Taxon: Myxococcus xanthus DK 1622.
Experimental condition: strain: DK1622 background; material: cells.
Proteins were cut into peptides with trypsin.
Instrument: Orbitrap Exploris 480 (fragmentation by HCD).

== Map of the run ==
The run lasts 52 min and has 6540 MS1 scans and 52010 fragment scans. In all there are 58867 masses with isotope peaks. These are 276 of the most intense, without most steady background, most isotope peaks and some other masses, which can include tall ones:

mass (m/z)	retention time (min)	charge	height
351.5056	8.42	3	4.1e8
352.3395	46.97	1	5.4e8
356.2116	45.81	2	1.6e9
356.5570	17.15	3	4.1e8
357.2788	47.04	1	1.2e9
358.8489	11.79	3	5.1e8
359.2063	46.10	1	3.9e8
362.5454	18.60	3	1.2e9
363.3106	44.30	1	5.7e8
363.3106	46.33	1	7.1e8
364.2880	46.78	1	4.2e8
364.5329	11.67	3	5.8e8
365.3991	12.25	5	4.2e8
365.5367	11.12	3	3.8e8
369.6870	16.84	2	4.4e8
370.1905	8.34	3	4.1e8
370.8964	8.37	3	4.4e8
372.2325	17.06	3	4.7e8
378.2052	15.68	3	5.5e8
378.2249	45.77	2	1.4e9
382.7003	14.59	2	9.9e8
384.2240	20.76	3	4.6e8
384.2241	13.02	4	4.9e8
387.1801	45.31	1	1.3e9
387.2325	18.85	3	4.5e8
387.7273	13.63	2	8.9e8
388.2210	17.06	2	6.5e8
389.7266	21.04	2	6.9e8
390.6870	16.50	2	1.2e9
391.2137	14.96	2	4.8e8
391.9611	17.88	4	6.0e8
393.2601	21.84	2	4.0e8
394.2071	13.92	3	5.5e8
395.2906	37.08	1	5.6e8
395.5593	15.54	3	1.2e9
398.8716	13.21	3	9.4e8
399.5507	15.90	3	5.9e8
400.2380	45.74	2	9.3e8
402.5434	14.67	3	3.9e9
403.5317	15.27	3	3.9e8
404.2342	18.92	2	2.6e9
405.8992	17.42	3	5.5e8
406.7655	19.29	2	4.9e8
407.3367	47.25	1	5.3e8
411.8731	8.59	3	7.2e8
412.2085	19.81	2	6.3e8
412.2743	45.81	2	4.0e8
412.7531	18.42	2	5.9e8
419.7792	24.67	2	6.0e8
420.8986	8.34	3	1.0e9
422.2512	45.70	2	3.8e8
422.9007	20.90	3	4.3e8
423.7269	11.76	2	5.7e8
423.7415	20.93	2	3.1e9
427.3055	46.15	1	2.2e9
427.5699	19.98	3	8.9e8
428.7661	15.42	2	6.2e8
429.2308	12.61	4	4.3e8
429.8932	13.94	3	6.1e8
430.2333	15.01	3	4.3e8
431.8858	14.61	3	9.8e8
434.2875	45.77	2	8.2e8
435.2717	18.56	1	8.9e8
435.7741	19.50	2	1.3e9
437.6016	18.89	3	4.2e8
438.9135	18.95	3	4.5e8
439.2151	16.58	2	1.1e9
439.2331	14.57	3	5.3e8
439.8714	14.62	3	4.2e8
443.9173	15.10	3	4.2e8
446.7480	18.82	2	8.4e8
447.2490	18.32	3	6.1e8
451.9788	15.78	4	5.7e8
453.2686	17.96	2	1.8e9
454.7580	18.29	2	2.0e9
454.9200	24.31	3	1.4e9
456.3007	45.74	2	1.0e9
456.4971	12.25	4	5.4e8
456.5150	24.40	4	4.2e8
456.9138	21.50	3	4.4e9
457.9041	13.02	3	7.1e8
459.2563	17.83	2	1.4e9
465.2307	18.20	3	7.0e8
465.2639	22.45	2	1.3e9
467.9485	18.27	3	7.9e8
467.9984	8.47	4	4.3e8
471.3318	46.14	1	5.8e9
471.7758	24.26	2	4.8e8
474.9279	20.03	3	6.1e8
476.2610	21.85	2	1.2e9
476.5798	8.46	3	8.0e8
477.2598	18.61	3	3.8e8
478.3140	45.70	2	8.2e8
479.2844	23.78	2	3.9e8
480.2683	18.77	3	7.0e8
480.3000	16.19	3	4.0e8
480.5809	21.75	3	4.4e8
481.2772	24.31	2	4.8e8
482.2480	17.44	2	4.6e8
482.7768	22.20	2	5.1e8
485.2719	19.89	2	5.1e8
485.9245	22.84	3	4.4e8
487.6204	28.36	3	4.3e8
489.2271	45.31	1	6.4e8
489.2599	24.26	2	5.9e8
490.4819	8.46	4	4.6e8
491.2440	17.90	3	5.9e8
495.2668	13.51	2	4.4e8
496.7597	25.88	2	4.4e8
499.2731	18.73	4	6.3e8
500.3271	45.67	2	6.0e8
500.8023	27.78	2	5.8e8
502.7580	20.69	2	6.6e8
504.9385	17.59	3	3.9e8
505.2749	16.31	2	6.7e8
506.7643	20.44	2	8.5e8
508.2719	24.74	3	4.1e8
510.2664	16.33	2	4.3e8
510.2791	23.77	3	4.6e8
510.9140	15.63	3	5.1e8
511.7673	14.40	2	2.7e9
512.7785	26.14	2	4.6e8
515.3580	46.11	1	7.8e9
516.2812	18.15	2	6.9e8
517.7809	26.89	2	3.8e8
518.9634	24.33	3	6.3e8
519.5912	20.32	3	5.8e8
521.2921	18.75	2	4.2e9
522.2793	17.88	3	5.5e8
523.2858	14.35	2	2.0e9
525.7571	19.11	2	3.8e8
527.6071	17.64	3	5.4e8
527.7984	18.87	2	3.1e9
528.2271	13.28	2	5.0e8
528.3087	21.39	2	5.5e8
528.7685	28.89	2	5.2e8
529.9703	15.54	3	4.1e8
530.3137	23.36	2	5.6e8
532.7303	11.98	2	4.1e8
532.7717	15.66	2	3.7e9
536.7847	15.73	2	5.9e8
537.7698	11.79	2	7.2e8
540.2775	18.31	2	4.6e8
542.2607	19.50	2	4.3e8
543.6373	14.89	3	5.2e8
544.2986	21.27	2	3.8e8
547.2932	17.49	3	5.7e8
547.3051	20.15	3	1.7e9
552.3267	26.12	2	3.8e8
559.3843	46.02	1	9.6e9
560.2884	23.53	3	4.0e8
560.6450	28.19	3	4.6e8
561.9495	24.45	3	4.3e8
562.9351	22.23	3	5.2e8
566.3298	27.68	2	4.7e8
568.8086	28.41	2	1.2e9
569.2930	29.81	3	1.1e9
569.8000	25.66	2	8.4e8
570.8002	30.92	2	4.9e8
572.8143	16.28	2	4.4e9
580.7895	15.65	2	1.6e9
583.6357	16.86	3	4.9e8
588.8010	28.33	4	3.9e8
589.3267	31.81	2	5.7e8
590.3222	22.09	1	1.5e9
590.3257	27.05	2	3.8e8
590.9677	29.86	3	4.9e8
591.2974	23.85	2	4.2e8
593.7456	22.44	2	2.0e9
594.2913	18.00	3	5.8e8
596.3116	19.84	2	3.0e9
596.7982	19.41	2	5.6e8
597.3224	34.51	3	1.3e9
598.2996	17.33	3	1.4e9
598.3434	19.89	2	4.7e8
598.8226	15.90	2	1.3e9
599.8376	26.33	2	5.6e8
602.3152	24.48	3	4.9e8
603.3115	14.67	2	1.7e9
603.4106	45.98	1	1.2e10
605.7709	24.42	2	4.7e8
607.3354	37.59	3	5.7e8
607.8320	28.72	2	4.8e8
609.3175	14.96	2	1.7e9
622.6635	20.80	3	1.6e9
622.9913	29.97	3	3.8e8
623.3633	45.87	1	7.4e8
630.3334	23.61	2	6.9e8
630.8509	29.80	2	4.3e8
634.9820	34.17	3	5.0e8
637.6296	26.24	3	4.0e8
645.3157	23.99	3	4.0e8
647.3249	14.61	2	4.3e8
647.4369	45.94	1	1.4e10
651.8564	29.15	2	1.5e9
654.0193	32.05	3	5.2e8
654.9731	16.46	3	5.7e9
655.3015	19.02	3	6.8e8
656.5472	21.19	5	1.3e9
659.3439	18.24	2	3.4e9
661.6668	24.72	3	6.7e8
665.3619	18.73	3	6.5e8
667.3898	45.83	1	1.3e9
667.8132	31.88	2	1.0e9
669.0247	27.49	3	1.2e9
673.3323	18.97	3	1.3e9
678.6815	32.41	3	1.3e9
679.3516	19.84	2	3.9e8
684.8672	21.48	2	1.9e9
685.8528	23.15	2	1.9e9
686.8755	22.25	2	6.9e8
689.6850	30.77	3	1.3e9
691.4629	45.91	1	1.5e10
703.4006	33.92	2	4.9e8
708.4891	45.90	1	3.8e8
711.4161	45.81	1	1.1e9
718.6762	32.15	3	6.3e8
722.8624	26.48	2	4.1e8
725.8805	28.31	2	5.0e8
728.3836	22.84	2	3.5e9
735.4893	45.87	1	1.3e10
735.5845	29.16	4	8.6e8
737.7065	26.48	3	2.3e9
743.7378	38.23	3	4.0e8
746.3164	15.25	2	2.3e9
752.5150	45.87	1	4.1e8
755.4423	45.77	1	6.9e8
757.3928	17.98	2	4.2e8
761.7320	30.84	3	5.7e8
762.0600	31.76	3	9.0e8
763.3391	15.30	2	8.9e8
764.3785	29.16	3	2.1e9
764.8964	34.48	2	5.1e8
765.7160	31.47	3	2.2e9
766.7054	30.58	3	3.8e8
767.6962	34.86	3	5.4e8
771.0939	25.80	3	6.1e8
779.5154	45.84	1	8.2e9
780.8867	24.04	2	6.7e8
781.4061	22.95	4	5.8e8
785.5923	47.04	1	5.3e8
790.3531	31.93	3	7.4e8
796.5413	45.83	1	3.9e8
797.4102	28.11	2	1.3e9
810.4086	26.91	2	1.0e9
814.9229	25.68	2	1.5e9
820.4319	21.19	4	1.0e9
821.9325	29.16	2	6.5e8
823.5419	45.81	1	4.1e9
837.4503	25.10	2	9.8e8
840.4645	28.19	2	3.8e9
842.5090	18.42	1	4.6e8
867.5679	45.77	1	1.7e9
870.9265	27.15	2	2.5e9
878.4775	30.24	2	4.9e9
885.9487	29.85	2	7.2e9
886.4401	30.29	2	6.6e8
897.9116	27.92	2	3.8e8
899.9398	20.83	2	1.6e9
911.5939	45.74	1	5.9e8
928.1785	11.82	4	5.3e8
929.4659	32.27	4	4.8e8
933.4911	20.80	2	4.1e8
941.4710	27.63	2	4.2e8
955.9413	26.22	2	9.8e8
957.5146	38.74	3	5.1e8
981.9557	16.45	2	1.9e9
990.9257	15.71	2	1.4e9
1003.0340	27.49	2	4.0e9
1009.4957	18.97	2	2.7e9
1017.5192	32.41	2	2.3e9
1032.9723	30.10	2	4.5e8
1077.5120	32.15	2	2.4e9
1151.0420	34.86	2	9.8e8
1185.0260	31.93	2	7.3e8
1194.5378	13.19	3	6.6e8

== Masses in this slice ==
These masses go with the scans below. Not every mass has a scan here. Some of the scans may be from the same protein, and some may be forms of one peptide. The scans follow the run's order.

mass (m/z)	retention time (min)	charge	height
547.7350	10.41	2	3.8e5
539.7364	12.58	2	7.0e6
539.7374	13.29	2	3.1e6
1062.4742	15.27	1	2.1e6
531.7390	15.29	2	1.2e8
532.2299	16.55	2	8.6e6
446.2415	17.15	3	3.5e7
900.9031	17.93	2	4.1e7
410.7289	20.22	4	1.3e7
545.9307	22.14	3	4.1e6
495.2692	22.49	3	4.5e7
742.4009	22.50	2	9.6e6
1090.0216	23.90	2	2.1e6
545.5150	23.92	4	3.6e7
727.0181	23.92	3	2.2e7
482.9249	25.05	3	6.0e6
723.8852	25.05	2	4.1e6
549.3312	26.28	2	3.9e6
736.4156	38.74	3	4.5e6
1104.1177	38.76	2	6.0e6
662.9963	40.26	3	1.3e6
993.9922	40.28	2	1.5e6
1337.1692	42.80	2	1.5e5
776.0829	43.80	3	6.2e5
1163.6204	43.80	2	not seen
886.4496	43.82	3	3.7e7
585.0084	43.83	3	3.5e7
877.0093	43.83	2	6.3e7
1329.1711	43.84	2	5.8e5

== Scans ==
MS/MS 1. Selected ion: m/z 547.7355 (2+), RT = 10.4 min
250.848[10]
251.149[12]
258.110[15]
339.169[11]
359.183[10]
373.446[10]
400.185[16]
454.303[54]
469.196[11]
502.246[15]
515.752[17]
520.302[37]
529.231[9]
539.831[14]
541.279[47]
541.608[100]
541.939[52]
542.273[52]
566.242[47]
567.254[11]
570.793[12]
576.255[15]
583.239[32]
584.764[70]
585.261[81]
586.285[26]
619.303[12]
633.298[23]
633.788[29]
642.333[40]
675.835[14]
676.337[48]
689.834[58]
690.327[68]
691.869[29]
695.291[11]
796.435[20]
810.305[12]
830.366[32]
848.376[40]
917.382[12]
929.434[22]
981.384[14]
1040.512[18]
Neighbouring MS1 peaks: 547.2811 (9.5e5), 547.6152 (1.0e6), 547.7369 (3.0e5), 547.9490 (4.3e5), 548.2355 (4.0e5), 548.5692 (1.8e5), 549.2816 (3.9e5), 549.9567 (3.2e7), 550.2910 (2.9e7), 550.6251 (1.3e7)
Ions assigned: 400.185 [b4], 469.196 [y3], 502.246 [y4-CH4SO], 529.231 [b5], 566.242 [y4], 695.291 [y5], 810.305 [y6], 917.382 [y8-CH4SO], 981.384 [y8]
Leading candidate: LGNDEPM[+15.9949]M[+15.9949]R
Certainty: 0.90

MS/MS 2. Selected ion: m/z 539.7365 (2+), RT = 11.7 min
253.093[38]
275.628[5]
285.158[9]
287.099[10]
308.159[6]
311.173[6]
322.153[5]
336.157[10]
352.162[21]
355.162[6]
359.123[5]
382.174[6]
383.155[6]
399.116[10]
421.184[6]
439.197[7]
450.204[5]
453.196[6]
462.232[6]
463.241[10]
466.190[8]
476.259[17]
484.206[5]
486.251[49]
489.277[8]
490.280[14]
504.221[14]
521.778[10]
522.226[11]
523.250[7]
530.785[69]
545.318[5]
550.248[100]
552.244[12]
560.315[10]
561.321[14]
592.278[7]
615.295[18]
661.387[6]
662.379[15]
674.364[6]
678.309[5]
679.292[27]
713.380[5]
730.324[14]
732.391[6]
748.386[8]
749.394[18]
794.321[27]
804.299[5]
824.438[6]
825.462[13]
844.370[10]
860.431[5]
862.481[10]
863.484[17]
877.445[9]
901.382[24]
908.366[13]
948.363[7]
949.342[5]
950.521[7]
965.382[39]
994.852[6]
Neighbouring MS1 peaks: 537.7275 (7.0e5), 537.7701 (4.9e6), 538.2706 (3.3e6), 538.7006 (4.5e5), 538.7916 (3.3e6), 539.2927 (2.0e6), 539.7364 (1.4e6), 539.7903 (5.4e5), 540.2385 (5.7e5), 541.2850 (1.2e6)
Compared with scan 1, this peptide measures about 16.00 Da lighter. Shifted by that mass: scan 1's y3 to 453.196, y4 to 550.248, y5 to 679.292, y6 to 794.321, y8 to 965.382.
Ions assigned: 275.628 [y4²⁺], 285.158 [b3], 287.099 [int GND], 322.153 [y2], 359.123 [int NDE], 382.174 [b4-H2O], 383.155 [b4-NH3], 453.196 [y3], 486.251 [y4-CH4SO], 550.248 [y4], 615.295 [y5-CH4SO], 679.292 [y5], 730.324 [y6-CH4SO], 794.321 [y6], 844.370 [y7-CH4SO], 901.382 [y8-CH4SO], 908.366 [y7], 948.363 [y8-NH3], 965.382 [y8]
Leading candidate: LGNDEPMM[+15.9949]R
Certainty: 0.70
Competing matches: LGNDEPM[+15.9949]MR (prob. 0.30)
The site of the modification is ambiguous.

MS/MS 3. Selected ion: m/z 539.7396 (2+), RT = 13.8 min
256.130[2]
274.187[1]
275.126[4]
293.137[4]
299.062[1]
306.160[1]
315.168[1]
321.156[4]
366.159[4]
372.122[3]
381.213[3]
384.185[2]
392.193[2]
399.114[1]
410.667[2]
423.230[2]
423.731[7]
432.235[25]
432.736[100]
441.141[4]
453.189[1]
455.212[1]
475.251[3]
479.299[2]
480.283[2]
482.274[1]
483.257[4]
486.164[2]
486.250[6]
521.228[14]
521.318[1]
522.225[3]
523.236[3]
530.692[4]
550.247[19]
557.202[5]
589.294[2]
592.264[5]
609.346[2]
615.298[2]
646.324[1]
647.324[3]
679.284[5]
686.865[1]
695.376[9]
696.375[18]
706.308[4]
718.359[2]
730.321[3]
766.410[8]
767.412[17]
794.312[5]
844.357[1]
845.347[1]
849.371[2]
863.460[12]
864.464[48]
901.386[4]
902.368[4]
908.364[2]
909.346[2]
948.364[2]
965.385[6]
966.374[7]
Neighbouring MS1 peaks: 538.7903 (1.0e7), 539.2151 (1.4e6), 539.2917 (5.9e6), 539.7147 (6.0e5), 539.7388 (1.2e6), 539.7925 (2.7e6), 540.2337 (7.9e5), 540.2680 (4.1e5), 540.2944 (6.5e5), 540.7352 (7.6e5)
Against scan 1, the neutral mass is about 15.99 Da lighter. Shifted by that mass: that scan's y4 to 550.247, y5 to 679.284, y6 to 794.312, y8 to 965.385.
Ions assigned: 306.160 [y2], 453.189 [y3], 486.250 [y4-CH4SO], 550.247 [y4], 679.284 [y5], 730.321 [y6-CH4SO], 794.312 [y6], 844.357 [y7-CH4SO], 901.386 [y8-CH4SO], 908.364 [y7], 948.364 [y8-NH3], 965.385 [y8]
Leading candidate: LGNDEPM[+15.9949]MR
Certainty: 0.80
Competing matches: LGNDEPMM[+15.9949]R (prob. 0.10)
The site of the modification is ambiguous.
Probable co-eluting peptide: GGVPASQVYAK/2 at m/z 538.79, with 381.213 [y3], 480.283 [y4], 695.376 [y6], 766.410 [y7], 863.460 [y8]

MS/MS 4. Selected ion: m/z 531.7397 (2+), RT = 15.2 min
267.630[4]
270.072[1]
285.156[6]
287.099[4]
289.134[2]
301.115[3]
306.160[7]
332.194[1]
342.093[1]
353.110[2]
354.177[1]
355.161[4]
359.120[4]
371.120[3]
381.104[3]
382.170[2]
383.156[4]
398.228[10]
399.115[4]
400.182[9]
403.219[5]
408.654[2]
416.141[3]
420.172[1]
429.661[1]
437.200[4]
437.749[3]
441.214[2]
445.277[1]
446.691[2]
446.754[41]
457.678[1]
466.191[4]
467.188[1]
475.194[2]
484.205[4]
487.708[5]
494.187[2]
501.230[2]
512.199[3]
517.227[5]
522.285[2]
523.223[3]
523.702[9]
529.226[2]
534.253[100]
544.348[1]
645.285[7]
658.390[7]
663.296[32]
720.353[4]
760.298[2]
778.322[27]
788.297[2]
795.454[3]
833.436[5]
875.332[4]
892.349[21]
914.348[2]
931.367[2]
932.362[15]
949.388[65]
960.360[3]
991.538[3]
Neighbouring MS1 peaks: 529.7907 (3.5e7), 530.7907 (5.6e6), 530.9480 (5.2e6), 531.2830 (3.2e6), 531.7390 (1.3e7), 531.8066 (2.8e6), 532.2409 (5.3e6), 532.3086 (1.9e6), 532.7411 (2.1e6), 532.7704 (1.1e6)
Against scan 1, this peptide measures about 31.99 Da lighter. Recurring here: that scan's b4 and b5. Moved by the same mass: scan 1's y3 to 437.200, y4 to 534.253, y5 to 663.296, y6 to 778.322, y8 to 949.388.
Ions assigned: 267.630 [y4²⁺], 285.156 [b3], 287.099 [int GND], 289.134 [y2-NH3], 306.160 [y2], 359.120 [int NDE], 382.170 [b4-H2O], 383.156 [b4-NH3], 400.182 [b4], 416.141 [int GNDE], 420.172 [y3-NH3], 437.200 [y3], 446.691 [y7²⁺], 466.191 [y8-H2O²⁺], 475.194 [y8²⁺], 501.230 [a5], 512.199 [b5-NH3], 517.227 [y4-NH3], 523.223 [precursor-NH3²⁺], 529.226 [b5], 534.253 [y4], 645.285 [y5-H2O], 663.296 [y5], 778.322 [y6], 875.332 [y7-NH3], 932.362 [y8-NH3], 949.388 [y8]
Leading candidate: LGNDEPMMR
Certainty: 0.99

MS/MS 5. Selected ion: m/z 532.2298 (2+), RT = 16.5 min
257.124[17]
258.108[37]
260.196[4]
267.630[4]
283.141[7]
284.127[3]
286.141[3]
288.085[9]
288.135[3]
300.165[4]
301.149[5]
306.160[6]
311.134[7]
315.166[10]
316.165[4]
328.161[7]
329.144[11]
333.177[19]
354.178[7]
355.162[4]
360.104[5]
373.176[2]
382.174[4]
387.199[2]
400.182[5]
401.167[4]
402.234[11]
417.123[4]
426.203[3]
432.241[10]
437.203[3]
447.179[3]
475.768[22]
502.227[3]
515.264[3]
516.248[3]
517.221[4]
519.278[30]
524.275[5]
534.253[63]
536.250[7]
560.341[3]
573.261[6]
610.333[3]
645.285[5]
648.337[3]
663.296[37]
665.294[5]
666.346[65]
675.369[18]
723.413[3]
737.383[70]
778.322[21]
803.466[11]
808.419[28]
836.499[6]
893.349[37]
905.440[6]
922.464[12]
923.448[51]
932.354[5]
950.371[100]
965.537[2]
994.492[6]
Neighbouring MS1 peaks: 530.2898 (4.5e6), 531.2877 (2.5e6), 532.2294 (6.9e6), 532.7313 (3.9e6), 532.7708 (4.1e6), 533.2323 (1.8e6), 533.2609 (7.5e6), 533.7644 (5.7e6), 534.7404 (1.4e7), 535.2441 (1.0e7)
Against scan 4, this peptide measures about 0.98 Da heavier. The peaks in common include scan 4's y2, y3, y4, y4²⁺, y5 and y6. Moved by the same mass, divided by the ion's charge: scan 4's b3 to 286.141, b4 to 401.167, y7²⁺ to 447.179, y8 to 950.371.
Ions assigned: 267.630 [y4²⁺], 286.141 [b3], 288.085 [int GN[+0.9840]D], 306.160 [y2], 360.104 [int N[+0.9840]DE], 401.167 [b4], 417.123 [int GN[+0.9840]DE], 437.203 [y3], 447.179 [y7²⁺], 517.221 [y4-NH3], 534.253 [y4], 645.285 [y5-H2O], 663.296 [y5], 778.322 [y6], 893.349 [y7], 932.354 [y8-H2O], 950.371 [y8]
Leading candidate: LGN[+0.9840]DEPMMR
Certainty: 0.99

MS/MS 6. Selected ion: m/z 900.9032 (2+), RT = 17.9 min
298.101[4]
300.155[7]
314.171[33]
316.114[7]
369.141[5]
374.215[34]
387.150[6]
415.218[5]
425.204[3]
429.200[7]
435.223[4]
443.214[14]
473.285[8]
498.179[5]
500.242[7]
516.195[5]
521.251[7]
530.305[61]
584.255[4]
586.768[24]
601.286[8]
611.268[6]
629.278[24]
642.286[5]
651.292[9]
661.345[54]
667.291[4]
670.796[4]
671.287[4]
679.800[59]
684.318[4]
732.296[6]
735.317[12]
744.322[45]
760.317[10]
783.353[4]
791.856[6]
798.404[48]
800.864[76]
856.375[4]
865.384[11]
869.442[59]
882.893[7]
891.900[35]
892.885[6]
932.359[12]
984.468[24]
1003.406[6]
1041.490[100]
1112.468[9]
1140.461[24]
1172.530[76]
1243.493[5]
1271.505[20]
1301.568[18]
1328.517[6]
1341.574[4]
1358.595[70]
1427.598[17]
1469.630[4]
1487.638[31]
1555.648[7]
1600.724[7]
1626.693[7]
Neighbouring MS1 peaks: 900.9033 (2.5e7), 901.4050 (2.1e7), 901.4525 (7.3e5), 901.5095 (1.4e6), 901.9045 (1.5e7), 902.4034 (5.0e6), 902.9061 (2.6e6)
Ions assigned: 298.101 [int EGE-H2O], 300.155 [int LEG], 314.171 [b3], 316.114 [int EGE], 374.215 [y3], 415.218 [a4], 425.204 [b4-H2O], 429.200 [int ELEG], 435.223 [y8²⁺], 443.214 [b4], 473.285 [y4], 521.251 [y10²⁺], 530.305 [y5], 586.768 [y11²⁺], 601.286 [a6], 611.268 [b6-H2O], 629.278 [b6], 642.286 [y12-H2O²⁺], 651.292 [y12²⁺], 661.345 [y6], 670.796 [y13-H2O²⁺], 671.287 [y13-NH3²⁺], 679.800 [y13²⁺], 735.317 [y14-H2O²⁺], 744.322 [y14²⁺], 760.317 [b7], 791.856 [y15-H2O²⁺], 798.404 [y7], 800.864 [y15²⁺], 856.375 [y16-H2O²⁺], 865.384 [y16²⁺], 869.442 [y8], 891.900 [precursor-H2O²⁺], 932.359 [b9], 984.468 [y9], 1003.406 [b10], 1041.490 [y10], 1112.468 [a11], 1140.461 [b11], 1172.530 [y11], 1271.505 [b12], 1301.568 [y12], 1328.517 [b13], 1341.574 [y13-NH3], 1358.595 [y13], 1427.598 [b14], 1469.630 [y14-H2O], 1487.638 [y14], 1555.648 [b15], 1600.724 [y15], 1626.693 [b16]
Leading candidate: AELEGEMGDAHMGVQAR
Certainty: 0.80
Competing matches: AEIEGEMGDAHMGVQAR (prob. 0.15)
Mass alone cannot separate the I and L versions.

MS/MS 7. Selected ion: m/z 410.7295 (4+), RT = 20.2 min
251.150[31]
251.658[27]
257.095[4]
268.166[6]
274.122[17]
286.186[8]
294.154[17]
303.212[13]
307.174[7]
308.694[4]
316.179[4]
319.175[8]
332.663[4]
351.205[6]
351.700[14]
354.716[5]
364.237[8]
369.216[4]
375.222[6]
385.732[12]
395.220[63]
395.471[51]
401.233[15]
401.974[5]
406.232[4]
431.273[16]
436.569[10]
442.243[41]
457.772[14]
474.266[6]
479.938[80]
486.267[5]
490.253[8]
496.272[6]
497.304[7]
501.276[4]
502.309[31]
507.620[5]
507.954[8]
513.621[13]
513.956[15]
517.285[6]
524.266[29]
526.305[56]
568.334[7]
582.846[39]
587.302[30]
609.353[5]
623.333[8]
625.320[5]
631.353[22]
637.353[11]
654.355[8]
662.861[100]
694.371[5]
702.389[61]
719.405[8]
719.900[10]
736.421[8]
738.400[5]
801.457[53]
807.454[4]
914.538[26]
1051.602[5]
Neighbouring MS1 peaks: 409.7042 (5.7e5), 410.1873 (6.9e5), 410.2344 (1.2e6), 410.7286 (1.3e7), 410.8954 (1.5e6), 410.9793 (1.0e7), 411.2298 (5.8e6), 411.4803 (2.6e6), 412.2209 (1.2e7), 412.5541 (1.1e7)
Ions assigned: 251.150 [int LH], 251.658 [y4²⁺], 274.122 [int LC[+57.0215]], 286.186 [y2-NH3], 303.212 [y2], 307.174 [y5-H2O²⁺], 316.179 [y5²⁺], 351.205 [y9³⁺], 351.700 [y6²⁺], 364.237 [int LHI], 401.233 [y7²⁺], 431.273 [y3], 442.243 [y11³⁺], 457.772 [y8²⁺], 479.938 [y12³⁺], 496.272 [b9-H2O²⁺], 502.309 [y4], 513.621 [y13³⁺], 513.956 [y13³⁺+i], 524.266 [int LC[+57.0215]LH], 526.305 [y9²⁺], 582.846 [y10²⁺], 631.353 [y5], 654.355 [y11-NH3²⁺], 662.861 [y11²⁺], 702.389 [y6], 719.405 [y12²⁺], 719.900 [y12²⁺+i], 801.457 [y7], 914.538 [y8], 1051.602 [y9]
Leading candidate: TTLC[+57.0215]LHIVAEAQKR
Certainty: 0.99

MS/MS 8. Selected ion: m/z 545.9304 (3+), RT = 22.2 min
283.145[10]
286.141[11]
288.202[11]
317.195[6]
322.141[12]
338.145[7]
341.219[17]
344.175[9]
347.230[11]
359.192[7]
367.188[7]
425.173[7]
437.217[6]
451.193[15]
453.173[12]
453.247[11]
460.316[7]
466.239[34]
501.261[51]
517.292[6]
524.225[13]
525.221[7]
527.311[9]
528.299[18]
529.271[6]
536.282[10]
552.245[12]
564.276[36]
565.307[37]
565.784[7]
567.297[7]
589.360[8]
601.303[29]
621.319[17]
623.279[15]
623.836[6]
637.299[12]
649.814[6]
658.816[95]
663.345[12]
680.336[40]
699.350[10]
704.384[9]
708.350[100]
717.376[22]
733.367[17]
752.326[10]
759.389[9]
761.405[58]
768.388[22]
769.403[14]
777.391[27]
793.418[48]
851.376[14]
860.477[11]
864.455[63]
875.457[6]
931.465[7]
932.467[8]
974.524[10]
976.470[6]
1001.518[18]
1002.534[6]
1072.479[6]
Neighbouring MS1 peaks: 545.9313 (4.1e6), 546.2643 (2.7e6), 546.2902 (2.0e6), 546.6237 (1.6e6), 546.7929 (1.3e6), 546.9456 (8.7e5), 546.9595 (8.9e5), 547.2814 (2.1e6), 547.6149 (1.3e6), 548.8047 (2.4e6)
Ions assigned: 286.141 [int VDA], 338.145 [int AEH], 437.217 [int HALD], 453.173 [int DAEH], 466.239 [y4], 501.261 [y9²⁺], 565.307 [y5], 565.784 [y10²⁺], 601.303 [y11²⁺], 649.814 [y12-H2O²⁺], 658.816 [y12²⁺], 680.336 [y6], 699.350 [y13-H2O²⁺], 708.350 [y13²⁺], 793.418 [y7], 864.455 [y8], 1001.518 [y9]
Leading candidate: GYVDAEHALDVGYAR
Certainty: 0.99

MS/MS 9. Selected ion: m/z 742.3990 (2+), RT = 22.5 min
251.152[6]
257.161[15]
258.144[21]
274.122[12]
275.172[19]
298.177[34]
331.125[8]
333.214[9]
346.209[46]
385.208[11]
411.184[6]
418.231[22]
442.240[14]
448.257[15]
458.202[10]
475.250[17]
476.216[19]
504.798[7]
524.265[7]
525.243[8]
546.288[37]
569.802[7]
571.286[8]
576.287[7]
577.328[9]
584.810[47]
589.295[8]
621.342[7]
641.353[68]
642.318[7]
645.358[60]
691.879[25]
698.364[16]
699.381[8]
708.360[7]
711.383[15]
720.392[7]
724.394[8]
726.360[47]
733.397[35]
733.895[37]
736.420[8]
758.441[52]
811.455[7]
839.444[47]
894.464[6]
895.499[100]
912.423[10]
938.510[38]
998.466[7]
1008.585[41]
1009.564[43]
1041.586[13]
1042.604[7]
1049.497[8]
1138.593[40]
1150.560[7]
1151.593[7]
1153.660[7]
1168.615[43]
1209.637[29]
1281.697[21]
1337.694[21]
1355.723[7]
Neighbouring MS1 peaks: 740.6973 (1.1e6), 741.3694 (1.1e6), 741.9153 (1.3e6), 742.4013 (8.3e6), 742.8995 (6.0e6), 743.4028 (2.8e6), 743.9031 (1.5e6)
Against scan 7, the neutral mass is about 156.11 Da lighter. Shifted by that mass: that scan's y3 to 275.172 (y2 here), y4 to 346.209 (y3 here), y5 to 475.250 (y4 here), y6 to 546.288 (y5 here), y7 to 645.358 (y6 here).
Ions assigned: 251.152 [int LH], 257.161 [y2-H2O], 258.144 [y2-NH3], 274.122 [int LC[+57.0215]], 275.172 [y2], 298.177 [b3-H2O], 346.209 [y3], 411.184 [int C[+57.0215]LH], 448.257 [y8²⁺], 458.202 [b4-H2O], 475.250 [y4], 476.216 [b4], 504.798 [y9²⁺], 524.265 [int LC[+57.0215]LH], 546.288 [y5], 569.802 [b10²⁺], 571.286 [b5-H2O], 584.810 [y10²⁺], 589.295 [b5], 641.353 [y11²⁺], 645.358 [y6], 691.879 [y12²⁺], 698.364 [a6], 726.360 [b6], 733.397 [precursor-H2O²⁺], 733.895 [precursor-NH3²⁺], 758.441 [y7], 811.455 [a7], 839.444 [b7], 895.499 [y8], 938.510 [b8], 1008.585 [y9], 1138.593 [b10], 1151.593 [y10-NH3], 1168.615 [y10], 1209.637 [b11], 1281.697 [y11], 1337.694 [b12]
Leading candidate: TTLC[+57.0215]LHIVAEAQK
Certainty: 0.99

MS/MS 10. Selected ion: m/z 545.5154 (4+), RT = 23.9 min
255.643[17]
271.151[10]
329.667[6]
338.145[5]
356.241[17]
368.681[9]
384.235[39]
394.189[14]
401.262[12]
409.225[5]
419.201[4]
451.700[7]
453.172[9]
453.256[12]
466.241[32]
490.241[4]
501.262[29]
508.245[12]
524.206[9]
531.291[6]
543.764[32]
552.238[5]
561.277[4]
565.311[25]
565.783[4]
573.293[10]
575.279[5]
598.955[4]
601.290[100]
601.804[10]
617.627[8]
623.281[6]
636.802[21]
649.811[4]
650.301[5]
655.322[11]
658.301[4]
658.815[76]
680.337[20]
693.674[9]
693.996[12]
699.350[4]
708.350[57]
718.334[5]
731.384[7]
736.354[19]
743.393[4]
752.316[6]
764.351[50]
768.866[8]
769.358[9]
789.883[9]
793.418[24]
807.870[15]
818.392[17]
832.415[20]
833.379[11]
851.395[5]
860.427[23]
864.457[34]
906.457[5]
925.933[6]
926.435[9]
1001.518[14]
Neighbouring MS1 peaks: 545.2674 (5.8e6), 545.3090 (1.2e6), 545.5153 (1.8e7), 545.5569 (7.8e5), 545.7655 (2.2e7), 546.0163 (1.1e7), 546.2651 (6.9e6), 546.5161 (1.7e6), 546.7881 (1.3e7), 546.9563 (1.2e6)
Compared with scan 8, the neutral mass is about 543.26 Da heavier. Shared peaks include that scan's y6, y7, y8, y9, y9²⁺, y10²⁺, y12²⁺ and y13²⁺.
Ions assigned: 271.151 [b3], 338.145 [int AEH], 356.241 [a4], 384.235 [b4], 453.172 [int DAEH], 466.241 [y4], 501.262 [y9²⁺], 565.311 [y5], 565.783 [y10²⁺], 573.293 [a6], 601.290 [b6], 649.811 [y12-H2O²⁺], 650.301 [y12-NH3²⁺], 658.301 [b12²⁺], 658.815 [y12²⁺], 680.337 [y6], 699.350 [y13-H2O²⁺], 708.350 [y13²⁺], 736.354 [a7], 764.351 [b7], 789.883 [y14²⁺], 793.418 [y7], 807.870 [b15²⁺], 818.392 [y15²⁺], 864.457 [y8], 1001.518 [y9]
Leading candidate: RGGIC[+57.0215]GYVDAEHALDVGYAR
Certainty: 0.99

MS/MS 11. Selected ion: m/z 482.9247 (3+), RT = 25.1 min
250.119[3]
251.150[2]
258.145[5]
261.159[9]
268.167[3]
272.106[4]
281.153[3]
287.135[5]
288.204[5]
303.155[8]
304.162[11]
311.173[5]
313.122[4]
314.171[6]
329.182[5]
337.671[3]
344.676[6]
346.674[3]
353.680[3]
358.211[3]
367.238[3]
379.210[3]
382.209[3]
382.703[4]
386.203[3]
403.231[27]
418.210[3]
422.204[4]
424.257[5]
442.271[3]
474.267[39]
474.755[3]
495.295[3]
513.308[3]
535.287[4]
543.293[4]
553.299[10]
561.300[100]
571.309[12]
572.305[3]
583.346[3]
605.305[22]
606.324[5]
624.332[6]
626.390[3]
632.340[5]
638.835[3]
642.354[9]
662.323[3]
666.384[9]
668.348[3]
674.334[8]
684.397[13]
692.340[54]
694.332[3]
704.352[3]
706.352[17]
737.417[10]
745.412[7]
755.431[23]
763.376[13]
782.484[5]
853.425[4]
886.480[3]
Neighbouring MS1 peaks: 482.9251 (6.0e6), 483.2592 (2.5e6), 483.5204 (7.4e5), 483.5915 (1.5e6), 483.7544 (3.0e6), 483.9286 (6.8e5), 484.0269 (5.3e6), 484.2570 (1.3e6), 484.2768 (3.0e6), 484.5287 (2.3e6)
Ions assigned: 258.145 [b2], 281.153 [y5²⁺], 287.135 [y2-NH3], 304.162 [y2], 311.173 [b3-H2O], 314.171 [int AIE], 329.182 [b3], 337.671 [y6-H2O²⁺], 346.674 [y6²⁺], 386.203 [y3-NH3], 403.231 [y3], 424.257 [b4-H2O], 442.271 [b4], 474.267 [y4], 543.293 [y5-H2O], 553.299 [b5-H2O], 561.300 [y5], 571.309 [b5], 572.305 [b11²⁺], 666.384 [b6-H2O], 674.334 [y6-H2O], 684.397 [b6], 692.340 [y6], 737.417 [b7-H2O], 755.431 [b7], 763.376 [y7], 886.480 [b8]
Leading candidate: EKAIELAMSAVER
Certainty: 0.99

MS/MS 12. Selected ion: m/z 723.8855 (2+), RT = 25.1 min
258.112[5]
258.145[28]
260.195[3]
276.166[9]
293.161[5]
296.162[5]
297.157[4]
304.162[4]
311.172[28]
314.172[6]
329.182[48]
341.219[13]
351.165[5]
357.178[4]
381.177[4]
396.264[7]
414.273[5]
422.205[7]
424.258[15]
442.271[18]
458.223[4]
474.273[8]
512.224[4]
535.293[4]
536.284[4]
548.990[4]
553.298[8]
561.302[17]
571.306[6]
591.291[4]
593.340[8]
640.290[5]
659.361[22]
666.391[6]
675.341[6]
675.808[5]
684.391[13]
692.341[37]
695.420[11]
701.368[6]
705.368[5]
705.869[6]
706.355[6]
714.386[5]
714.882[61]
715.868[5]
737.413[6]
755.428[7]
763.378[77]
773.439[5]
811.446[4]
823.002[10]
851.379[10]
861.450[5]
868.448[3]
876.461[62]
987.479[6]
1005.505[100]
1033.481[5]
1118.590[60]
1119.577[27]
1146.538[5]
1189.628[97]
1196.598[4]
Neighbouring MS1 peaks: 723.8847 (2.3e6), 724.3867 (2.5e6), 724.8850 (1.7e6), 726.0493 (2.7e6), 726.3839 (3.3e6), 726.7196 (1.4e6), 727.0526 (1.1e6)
The same neutral mass as scan 11, at another charge and at about the same time. The peaks in common include scan 11's b5, b6, b7, y2, y4, y5, y6 and y7.
Ions assigned: 258.145 [b2], 296.162 [int AIE-H2O], 304.162 [y2], 311.172 [b3-H2O], 314.172 [int AIE], 329.182 [b3], 414.273 [a4], 424.258 [b4-H2O], 442.271 [b4], 474.273 [y4], 553.298 [b5-H2O], 561.302 [y5], 571.306 [b5], 659.361 [y12²⁺], 684.391 [b6], 692.341 [y6], 714.882 [precursor-H2O²⁺], 737.413 [b7-H2O], 755.428 [b7], 763.378 [y7], 876.461 [y8], 1005.505 [y9], 1118.590 [y10], 1189.628 [y11]
Leading candidate: EKAIELAMSAVER
Certainty: 0.99

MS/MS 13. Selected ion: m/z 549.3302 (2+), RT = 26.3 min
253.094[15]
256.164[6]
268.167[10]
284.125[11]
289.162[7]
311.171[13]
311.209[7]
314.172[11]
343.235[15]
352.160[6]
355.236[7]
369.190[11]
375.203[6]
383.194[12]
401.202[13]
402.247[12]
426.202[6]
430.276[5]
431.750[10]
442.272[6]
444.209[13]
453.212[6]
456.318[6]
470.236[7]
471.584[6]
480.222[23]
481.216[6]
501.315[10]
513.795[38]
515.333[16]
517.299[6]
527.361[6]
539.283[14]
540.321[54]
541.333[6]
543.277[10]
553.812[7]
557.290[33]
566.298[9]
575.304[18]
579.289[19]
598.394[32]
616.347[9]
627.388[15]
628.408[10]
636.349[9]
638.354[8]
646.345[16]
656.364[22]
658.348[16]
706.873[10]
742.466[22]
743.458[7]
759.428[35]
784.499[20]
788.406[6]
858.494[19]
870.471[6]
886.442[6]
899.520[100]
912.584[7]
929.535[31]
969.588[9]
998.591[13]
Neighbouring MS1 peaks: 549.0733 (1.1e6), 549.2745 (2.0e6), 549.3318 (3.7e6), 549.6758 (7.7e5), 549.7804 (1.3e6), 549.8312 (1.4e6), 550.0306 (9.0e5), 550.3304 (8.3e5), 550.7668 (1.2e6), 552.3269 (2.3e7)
Ions assigned: 256.164 [int AAL], 314.172 [b3], 343.235 [y3], 355.236 [int VAAL], 383.194 [b4-H2O], 401.202 [b4], 456.318 [y4], 527.361 [y5], 540.321 [precursor-H2O²⁺], 598.394 [y6], 784.499 [y8], 899.520 [y9], 998.591 [y10]
Leading candidate: VVDSVAALVPK
Certainty: 0.99

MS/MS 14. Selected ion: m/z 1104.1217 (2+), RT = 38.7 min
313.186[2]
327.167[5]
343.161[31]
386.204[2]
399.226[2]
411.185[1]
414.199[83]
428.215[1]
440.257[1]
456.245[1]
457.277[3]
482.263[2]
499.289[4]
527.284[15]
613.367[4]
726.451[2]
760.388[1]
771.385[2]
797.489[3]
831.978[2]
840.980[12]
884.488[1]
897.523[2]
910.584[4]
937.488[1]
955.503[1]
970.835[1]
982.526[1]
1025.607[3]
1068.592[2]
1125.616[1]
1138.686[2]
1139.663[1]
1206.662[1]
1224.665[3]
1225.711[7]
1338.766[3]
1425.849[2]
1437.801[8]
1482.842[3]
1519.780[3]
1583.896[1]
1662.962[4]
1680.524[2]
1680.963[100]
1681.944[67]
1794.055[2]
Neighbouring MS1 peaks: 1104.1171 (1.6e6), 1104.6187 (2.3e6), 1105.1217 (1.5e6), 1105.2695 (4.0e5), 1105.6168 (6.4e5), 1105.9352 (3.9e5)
Ions assigned: 313.186 [int QAI], 343.161 [b3], 386.204 [a4], 414.199 [b4], 440.257 [y5-NH3], 456.245 [int PTGSI], 457.277 [y5], 499.289 [a5], 527.284 [b5], 613.367 [y7], 726.451 [y8], 797.489 [y9], 831.978 [y18-H2O²⁺], 840.980 [y18²⁺], 897.523 [y19²⁺], 910.584 [y10], 982.526 [b10], 1025.607 [y11], 1138.686 [y12], 1225.711 [y13], 1425.849 [y15], 1482.842 [y16], 1583.896 [y17], 1662.962 [y18-H2O], 1680.963 [y18], 1794.055 [y19]
Leading candidate: DVQAIPTGSISLDIALGVGGVPK
Certainty: 0.99

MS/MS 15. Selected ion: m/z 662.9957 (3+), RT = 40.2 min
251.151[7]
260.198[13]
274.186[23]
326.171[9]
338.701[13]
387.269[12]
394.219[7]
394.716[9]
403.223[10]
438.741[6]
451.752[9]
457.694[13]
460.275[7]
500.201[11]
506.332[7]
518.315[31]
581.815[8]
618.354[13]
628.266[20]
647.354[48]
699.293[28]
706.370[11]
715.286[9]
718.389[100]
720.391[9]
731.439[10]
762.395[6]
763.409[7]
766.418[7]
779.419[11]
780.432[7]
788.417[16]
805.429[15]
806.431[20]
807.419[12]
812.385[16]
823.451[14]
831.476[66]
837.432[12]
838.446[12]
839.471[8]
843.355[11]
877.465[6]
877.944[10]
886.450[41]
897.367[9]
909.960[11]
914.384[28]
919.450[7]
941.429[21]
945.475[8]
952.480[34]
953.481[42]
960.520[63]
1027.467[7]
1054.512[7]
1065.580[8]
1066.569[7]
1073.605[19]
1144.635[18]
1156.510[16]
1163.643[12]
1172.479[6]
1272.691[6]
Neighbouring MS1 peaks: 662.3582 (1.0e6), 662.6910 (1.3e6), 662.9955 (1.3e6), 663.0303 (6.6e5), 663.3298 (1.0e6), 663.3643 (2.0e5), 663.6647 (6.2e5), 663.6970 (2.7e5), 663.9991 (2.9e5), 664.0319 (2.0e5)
Ions assigned: 251.151 [y4-NH3²⁺], 274.186 [y2], 387.269 [y3], 500.201 [int PDTGE], 518.315 [y4], 647.354 [y5], 715.286 [b7], 718.389 [y6], 831.476 [y7], 843.355 [b8], 877.944 [y16-NH3²⁺], 886.450 [y16²⁺], 897.367 [b9-NH3], 914.384 [b9], 960.520 [y8], 1027.467 [b10], 1073.605 [y9], 1144.635 [y10], 1156.510 [b11], 1272.691 [y11]
Leading candidate: SQPDTGEQALEIAEMLVR
Certainty: 0.99

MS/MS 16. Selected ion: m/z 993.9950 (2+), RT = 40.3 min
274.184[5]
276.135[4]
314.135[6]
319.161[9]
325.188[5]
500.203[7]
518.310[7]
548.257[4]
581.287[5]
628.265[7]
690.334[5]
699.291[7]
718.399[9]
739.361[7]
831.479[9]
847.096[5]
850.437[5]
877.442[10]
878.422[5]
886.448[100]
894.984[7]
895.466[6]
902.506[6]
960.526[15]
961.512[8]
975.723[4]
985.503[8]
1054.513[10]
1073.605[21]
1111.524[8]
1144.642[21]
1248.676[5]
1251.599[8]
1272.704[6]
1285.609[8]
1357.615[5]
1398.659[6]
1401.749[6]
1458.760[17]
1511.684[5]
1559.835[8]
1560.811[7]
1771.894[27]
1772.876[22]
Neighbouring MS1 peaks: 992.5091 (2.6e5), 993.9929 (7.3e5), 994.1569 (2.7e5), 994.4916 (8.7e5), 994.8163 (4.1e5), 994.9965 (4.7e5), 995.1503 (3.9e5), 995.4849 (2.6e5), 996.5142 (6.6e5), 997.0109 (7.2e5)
The same neutral mass as scan 15, at another charge and at about the same time. Shared peaks include that scan's y4, y6, y7, y8, y9, y10, y11 and y16²⁺.
Ions assigned: 274.184 [y2], 314.135 [int PDT], 500.203 [int PDTGE], 518.310 [y4], 718.399 [y6], 831.479 [y7], 877.442 [y16-H2O²⁺], 886.448 [y16²⁺], 960.526 [y8], 1073.605 [y9], 1144.642 [y10], 1251.599 [b12-H2O], 1272.704 [y11], 1401.749 [y12], 1458.760 [y13], 1559.835 [y14], 1771.894 [y16]
Leading candidate: SQPDTGEQALEIAEMLVR
Certainty: 0.99

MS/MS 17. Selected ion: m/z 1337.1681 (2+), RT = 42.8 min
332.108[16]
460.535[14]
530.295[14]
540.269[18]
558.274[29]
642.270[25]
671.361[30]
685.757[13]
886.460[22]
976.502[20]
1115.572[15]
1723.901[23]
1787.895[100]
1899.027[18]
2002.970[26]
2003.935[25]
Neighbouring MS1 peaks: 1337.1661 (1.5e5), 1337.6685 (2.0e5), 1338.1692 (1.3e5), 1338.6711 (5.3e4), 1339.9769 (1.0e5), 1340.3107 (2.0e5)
Ions assigned: 332.108 [b3], 540.269 [b5-H2O], 558.274 [b5], 671.361 [b6], 886.460 [b8], 976.502 [y8], 1787.895 [y16], 2002.970 [y18]
Leading candidate: TDDLLLSQPDTGEQALEIAEM[+15.9949]LVR
Certainty: 0.60

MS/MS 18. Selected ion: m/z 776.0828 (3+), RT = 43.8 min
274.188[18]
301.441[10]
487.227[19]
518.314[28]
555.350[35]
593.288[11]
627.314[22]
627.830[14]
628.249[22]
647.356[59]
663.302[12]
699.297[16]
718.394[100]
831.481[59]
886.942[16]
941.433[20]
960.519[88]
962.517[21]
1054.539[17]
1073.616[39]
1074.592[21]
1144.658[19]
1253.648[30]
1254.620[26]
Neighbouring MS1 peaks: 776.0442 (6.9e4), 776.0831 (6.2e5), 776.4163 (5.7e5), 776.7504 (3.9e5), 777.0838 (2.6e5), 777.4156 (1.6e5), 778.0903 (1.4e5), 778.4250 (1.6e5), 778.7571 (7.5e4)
Relative to scan 16, this peptide measures about 339.25 Da heavier. Shared peaks include that scan's y2, y4, y6, y7, y8, y9 and y10.
Ions assigned: 274.188 [y2], 518.314 [y4], 555.350 [b5], 647.356 [y5], 718.394 [y6], 831.481 [y7], 960.519 [y8], 1054.539 [b10], 1073.616 [y9], 1144.658 [y10], 1253.648 [b12]
Leading candidate: LLLSQPDTGEQALEIAEMLVR
Certainty: 0.99

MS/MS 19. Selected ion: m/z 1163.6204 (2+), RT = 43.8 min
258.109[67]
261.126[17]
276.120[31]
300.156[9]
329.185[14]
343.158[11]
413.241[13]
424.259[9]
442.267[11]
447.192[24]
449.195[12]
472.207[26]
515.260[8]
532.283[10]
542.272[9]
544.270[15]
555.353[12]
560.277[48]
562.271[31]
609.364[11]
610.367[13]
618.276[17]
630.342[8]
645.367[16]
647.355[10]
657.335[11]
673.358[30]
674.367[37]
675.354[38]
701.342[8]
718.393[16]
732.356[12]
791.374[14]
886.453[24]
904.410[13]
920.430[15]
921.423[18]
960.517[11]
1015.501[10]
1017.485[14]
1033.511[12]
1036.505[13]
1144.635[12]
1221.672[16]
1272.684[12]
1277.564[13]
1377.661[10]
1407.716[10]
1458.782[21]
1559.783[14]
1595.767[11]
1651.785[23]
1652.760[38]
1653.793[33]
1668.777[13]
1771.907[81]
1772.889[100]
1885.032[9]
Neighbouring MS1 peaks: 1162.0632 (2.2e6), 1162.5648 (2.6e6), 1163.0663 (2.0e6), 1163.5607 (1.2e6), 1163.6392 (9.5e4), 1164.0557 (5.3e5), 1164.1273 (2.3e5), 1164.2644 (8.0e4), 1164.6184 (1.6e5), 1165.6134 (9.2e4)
The same neutral mass as scan 18, in a different charge state and at about the same time. Recurring here: that scan's b5, y5, y6, y8 and y10.
Ions assigned: 555.353 [b5], 647.355 [y5], 718.393 [y6], 886.453 [y16²⁺], 960.517 [y8], 1144.635 [y10], 1272.684 [y11], 1458.782 [y13], 1559.783 [y14], 1771.907 [y16]
Leading candidate: LLLSQPDTGEQALEIAEMLVR
Certainty: 0.90

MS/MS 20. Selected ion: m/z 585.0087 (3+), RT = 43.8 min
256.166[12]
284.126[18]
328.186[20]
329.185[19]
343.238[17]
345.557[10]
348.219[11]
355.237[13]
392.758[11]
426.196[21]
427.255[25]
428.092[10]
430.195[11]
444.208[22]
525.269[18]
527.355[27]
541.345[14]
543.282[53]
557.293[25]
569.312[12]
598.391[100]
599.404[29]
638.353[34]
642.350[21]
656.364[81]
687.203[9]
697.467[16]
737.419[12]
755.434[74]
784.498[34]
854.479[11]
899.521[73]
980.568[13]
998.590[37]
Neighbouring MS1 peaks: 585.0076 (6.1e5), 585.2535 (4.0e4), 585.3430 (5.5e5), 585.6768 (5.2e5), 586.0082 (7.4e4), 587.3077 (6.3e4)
Relative to scan 13, the neutral mass is about 655.36 Da heavier. The peaks in common include that scan's y3, y5, y6, y8, y9 and y10.
Ions assigned: 256.166 [int AAL], 328.186 [int IDV], 329.185 [b4], 343.238 [y3], 355.237 [int VAAL], 426.196 [b5-H2O], 427.255 [int DVLV], 444.208 [b5], 525.269 [b6-H2O], 527.355 [y5], 543.282 [b6], 598.391 [y6], 638.353 [b7-H2O], 656.364 [b7], 697.467 [y7], 737.419 [b8-H2O], 755.434 [b8], 784.498 [y8], 899.521 [y9], 980.568 [y10-H2O], 998.590 [y10]
Leading candidate: SGAIDVLVVDSVAALVPK
Certainty: 0.99

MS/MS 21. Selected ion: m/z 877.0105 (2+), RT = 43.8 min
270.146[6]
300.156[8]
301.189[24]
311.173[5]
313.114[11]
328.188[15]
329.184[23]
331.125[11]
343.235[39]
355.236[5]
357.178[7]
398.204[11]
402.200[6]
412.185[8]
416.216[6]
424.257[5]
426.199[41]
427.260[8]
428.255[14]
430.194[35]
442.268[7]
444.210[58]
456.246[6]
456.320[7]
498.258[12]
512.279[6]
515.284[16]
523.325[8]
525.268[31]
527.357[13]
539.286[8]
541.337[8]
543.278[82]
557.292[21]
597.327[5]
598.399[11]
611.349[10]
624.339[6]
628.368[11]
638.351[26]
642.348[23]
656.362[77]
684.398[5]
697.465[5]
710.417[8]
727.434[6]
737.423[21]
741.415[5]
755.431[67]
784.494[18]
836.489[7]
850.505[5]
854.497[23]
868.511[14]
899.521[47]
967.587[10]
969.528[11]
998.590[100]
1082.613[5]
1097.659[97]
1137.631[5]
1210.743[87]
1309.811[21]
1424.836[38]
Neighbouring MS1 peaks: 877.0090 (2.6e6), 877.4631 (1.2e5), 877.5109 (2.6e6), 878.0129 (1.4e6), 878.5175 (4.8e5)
Same neutral mass as scan 20, in a different charge state and at about the same time. Recurring here: scan 20's b8, y3, y5, y6, y7, y8, y9 and y10.
Ions assigned: 300.156 [int AID], 301.189 [a4], 311.173 [b4-H2O], 328.188 [int IDV], 329.184 [b4], 343.235 [y3], 355.236 [int VAAL], 357.178 [int GAID], 416.216 [a5], 426.199 [b5-H2O], 444.210 [b5], 456.320 [y4], 515.284 [a6], 525.268 [b6-H2O], 527.357 [y5], 543.278 [b6], 598.399 [y6], 628.368 [a7], 638.351 [b7-H2O], 656.362 [b7], 697.465 [y7], 727.434 [a8], 737.423 [b8-H2O], 755.431 [b8], 784.494 [y8], 836.489 [b9-H2O], 854.497 [b9], 899.521 [y9], 969.528 [b10], 998.590 [y10], 1097.659 [y11], 1210.743 [y12], 1309.811 [y13], 1424.836 [y14]
Leading candidate: SGAIDVLVVDSVAALVPK
Certainty: 0.99

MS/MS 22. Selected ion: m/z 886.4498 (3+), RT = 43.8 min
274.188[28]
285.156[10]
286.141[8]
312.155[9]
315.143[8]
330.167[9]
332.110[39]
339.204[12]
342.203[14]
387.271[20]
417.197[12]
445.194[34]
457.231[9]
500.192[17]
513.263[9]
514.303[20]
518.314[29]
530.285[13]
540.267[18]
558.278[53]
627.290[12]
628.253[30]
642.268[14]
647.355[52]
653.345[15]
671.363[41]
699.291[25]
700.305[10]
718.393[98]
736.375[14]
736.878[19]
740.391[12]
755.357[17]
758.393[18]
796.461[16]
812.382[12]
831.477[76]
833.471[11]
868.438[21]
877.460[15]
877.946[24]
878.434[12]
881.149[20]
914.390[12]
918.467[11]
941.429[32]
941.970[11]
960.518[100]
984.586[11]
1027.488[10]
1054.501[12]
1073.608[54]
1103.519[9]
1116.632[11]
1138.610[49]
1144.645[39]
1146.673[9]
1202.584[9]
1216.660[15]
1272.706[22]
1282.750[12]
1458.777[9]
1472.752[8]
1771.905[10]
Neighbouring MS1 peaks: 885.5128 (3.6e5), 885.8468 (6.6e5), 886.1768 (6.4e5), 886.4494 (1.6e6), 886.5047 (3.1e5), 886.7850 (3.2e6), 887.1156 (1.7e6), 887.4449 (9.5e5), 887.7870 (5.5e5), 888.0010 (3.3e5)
Relative to scan 18, this peptide measures about 331.10 Da heavier. The two peak together, so the shorter may have broken off the longer in the ion source. Recurring here: that scan's y2, y4, y5, y6, y7, y8, y9 and y10.
Ions assigned: 274.188 [y2], 332.110 [b3], 342.203 [int DLL], 387.271 [y3], 417.197 [a4], 445.194 [b4], 457.231 [int DDLL], 518.314 [y4], 530.285 [a5], 540.267 [b5-H2O], 558.278 [b5], 647.355 [y5], 653.345 [b6-H2O], 671.363 [b6], 718.393 [y6], 740.391 [b7-H2O], 758.393 [b7], 831.477 [y7], 868.438 [b8-H2O], 877.946 [y16-NH3²⁺], 941.970 [y17-NH3²⁺], 960.518 [y8], 1073.608 [y9], 1144.645 [y10], 1272.706 [y11], 1458.777 [y13], 1771.905 [y16]
Leading candidate: TDDLLLSQPDTGEQALEIAEMLVR
Certainty: 0.99

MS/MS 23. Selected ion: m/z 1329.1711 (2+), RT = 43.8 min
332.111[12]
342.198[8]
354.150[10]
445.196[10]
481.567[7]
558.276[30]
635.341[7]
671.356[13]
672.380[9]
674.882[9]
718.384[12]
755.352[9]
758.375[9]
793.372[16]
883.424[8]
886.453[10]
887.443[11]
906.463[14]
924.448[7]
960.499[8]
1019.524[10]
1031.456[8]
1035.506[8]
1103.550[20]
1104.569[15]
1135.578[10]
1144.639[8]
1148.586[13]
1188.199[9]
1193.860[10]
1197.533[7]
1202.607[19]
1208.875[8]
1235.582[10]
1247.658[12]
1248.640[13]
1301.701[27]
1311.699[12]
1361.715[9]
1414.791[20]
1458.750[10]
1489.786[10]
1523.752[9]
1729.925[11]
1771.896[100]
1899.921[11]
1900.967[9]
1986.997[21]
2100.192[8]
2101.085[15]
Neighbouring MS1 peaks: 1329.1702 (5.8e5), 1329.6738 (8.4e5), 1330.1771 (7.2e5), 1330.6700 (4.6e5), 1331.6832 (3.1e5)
The same neutral mass as scan 22, at another charge and at about the same time. The peaks in common include that scan's b3, b4, b5, b6, y6, y10, y13 and y16.
Ions assigned: 332.111 [b3], 445.196 [b4], 558.276 [b5], 671.356 [b6], 718.384 [y6], 886.453 [b8], 1144.639 [y10], 1458.750 [y13], 1771.896 [y16], 1899.921 [y17], 1986.997 [y18]
Leading candidate: TDDLLLSQPDTGEQALEIAEMLVR
Certainty: 0.90

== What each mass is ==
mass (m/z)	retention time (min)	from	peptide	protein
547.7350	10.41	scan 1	LGNDEPM[+15.9949]M[+15.9949]R	recA2
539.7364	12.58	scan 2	LGNDEPMM[+15.9949]R (site uncertain)	recA2
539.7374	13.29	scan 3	LGNDEPM[+15.9949]MR (site uncertain)	recA2
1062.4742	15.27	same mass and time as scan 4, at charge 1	LGNDEPMMR	recA2
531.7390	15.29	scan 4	LGNDEPMMR	recA2
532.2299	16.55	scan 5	LGN[+0.9840]DEPMMR	recA2
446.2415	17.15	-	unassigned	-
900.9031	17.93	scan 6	AELEGEMGDAHMGVQAR (I or L uncertain)	recA2 (or a close relative)
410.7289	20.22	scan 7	TTLC[+57.0215]LHIVAEAQKR	recA2
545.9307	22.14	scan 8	GYVDAEHALDVGYAR	recA2
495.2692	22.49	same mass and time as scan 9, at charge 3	TTLC[+57.0215]LHIVAEAQK	recA2
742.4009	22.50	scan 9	TTLC[+57.0215]LHIVAEAQK	recA2
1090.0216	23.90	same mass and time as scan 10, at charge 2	RGGIC[+57.0215]GYVDAEHALDVGYAR	recA2
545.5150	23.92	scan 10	RGGIC[+57.0215]GYVDAEHALDVGYAR	recA2
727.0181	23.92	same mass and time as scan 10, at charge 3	RGGIC[+57.0215]GYVDAEHALDVGYAR	recA2
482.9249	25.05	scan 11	EKAIELAMSAVER	recA2
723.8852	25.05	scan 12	EKAIELAMSAVER	recA2
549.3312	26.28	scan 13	VVDSVAALVPK	recA2
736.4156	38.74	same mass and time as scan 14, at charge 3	DVQAIPTGSISLDIALGVGGVPK	recA2
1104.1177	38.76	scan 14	DVQAIPTGSISLDIALGVGGVPK	recA2
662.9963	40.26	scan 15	SQPDTGEQALEIAEMLVR	recA2
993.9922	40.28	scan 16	SQPDTGEQALEIAEMLVR	recA2
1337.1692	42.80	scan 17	TDDLLLSQPDTGEQALEIAEM[+15.9949]LVR (uncertain)	recA2, if the peptide is right
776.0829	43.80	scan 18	LLLSQPDTGEQALEIAEMLVR	recA2
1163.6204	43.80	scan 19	LLLSQPDTGEQALEIAEMLVR	recA2
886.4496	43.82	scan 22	TDDLLLSQPDTGEQALEIAEMLVR	recA2
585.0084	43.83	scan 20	SGAIDVLVVDSVAALVPK	recA2
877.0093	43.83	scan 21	SGAIDVLVVDSVAALVPK	recA2
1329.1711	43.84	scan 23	TDDLLLSQPDTGEQALEIAEMLVR	recA2

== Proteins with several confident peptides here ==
- Scans 1, 2, 3, 4, 5, 6, 7, 8, 9, 10, 11, 12, 13, 14, 15, 16, 18, 19, 20, 21, 22 and 23: 13 peptides of Protein RecA 2 (recA2, P48292). These scans cover residues 8-20, 30-61, 76-108 and 114-172 of its 358 residues. 1 of the peptides could also come from a close relative. Scan 17 may belong here too.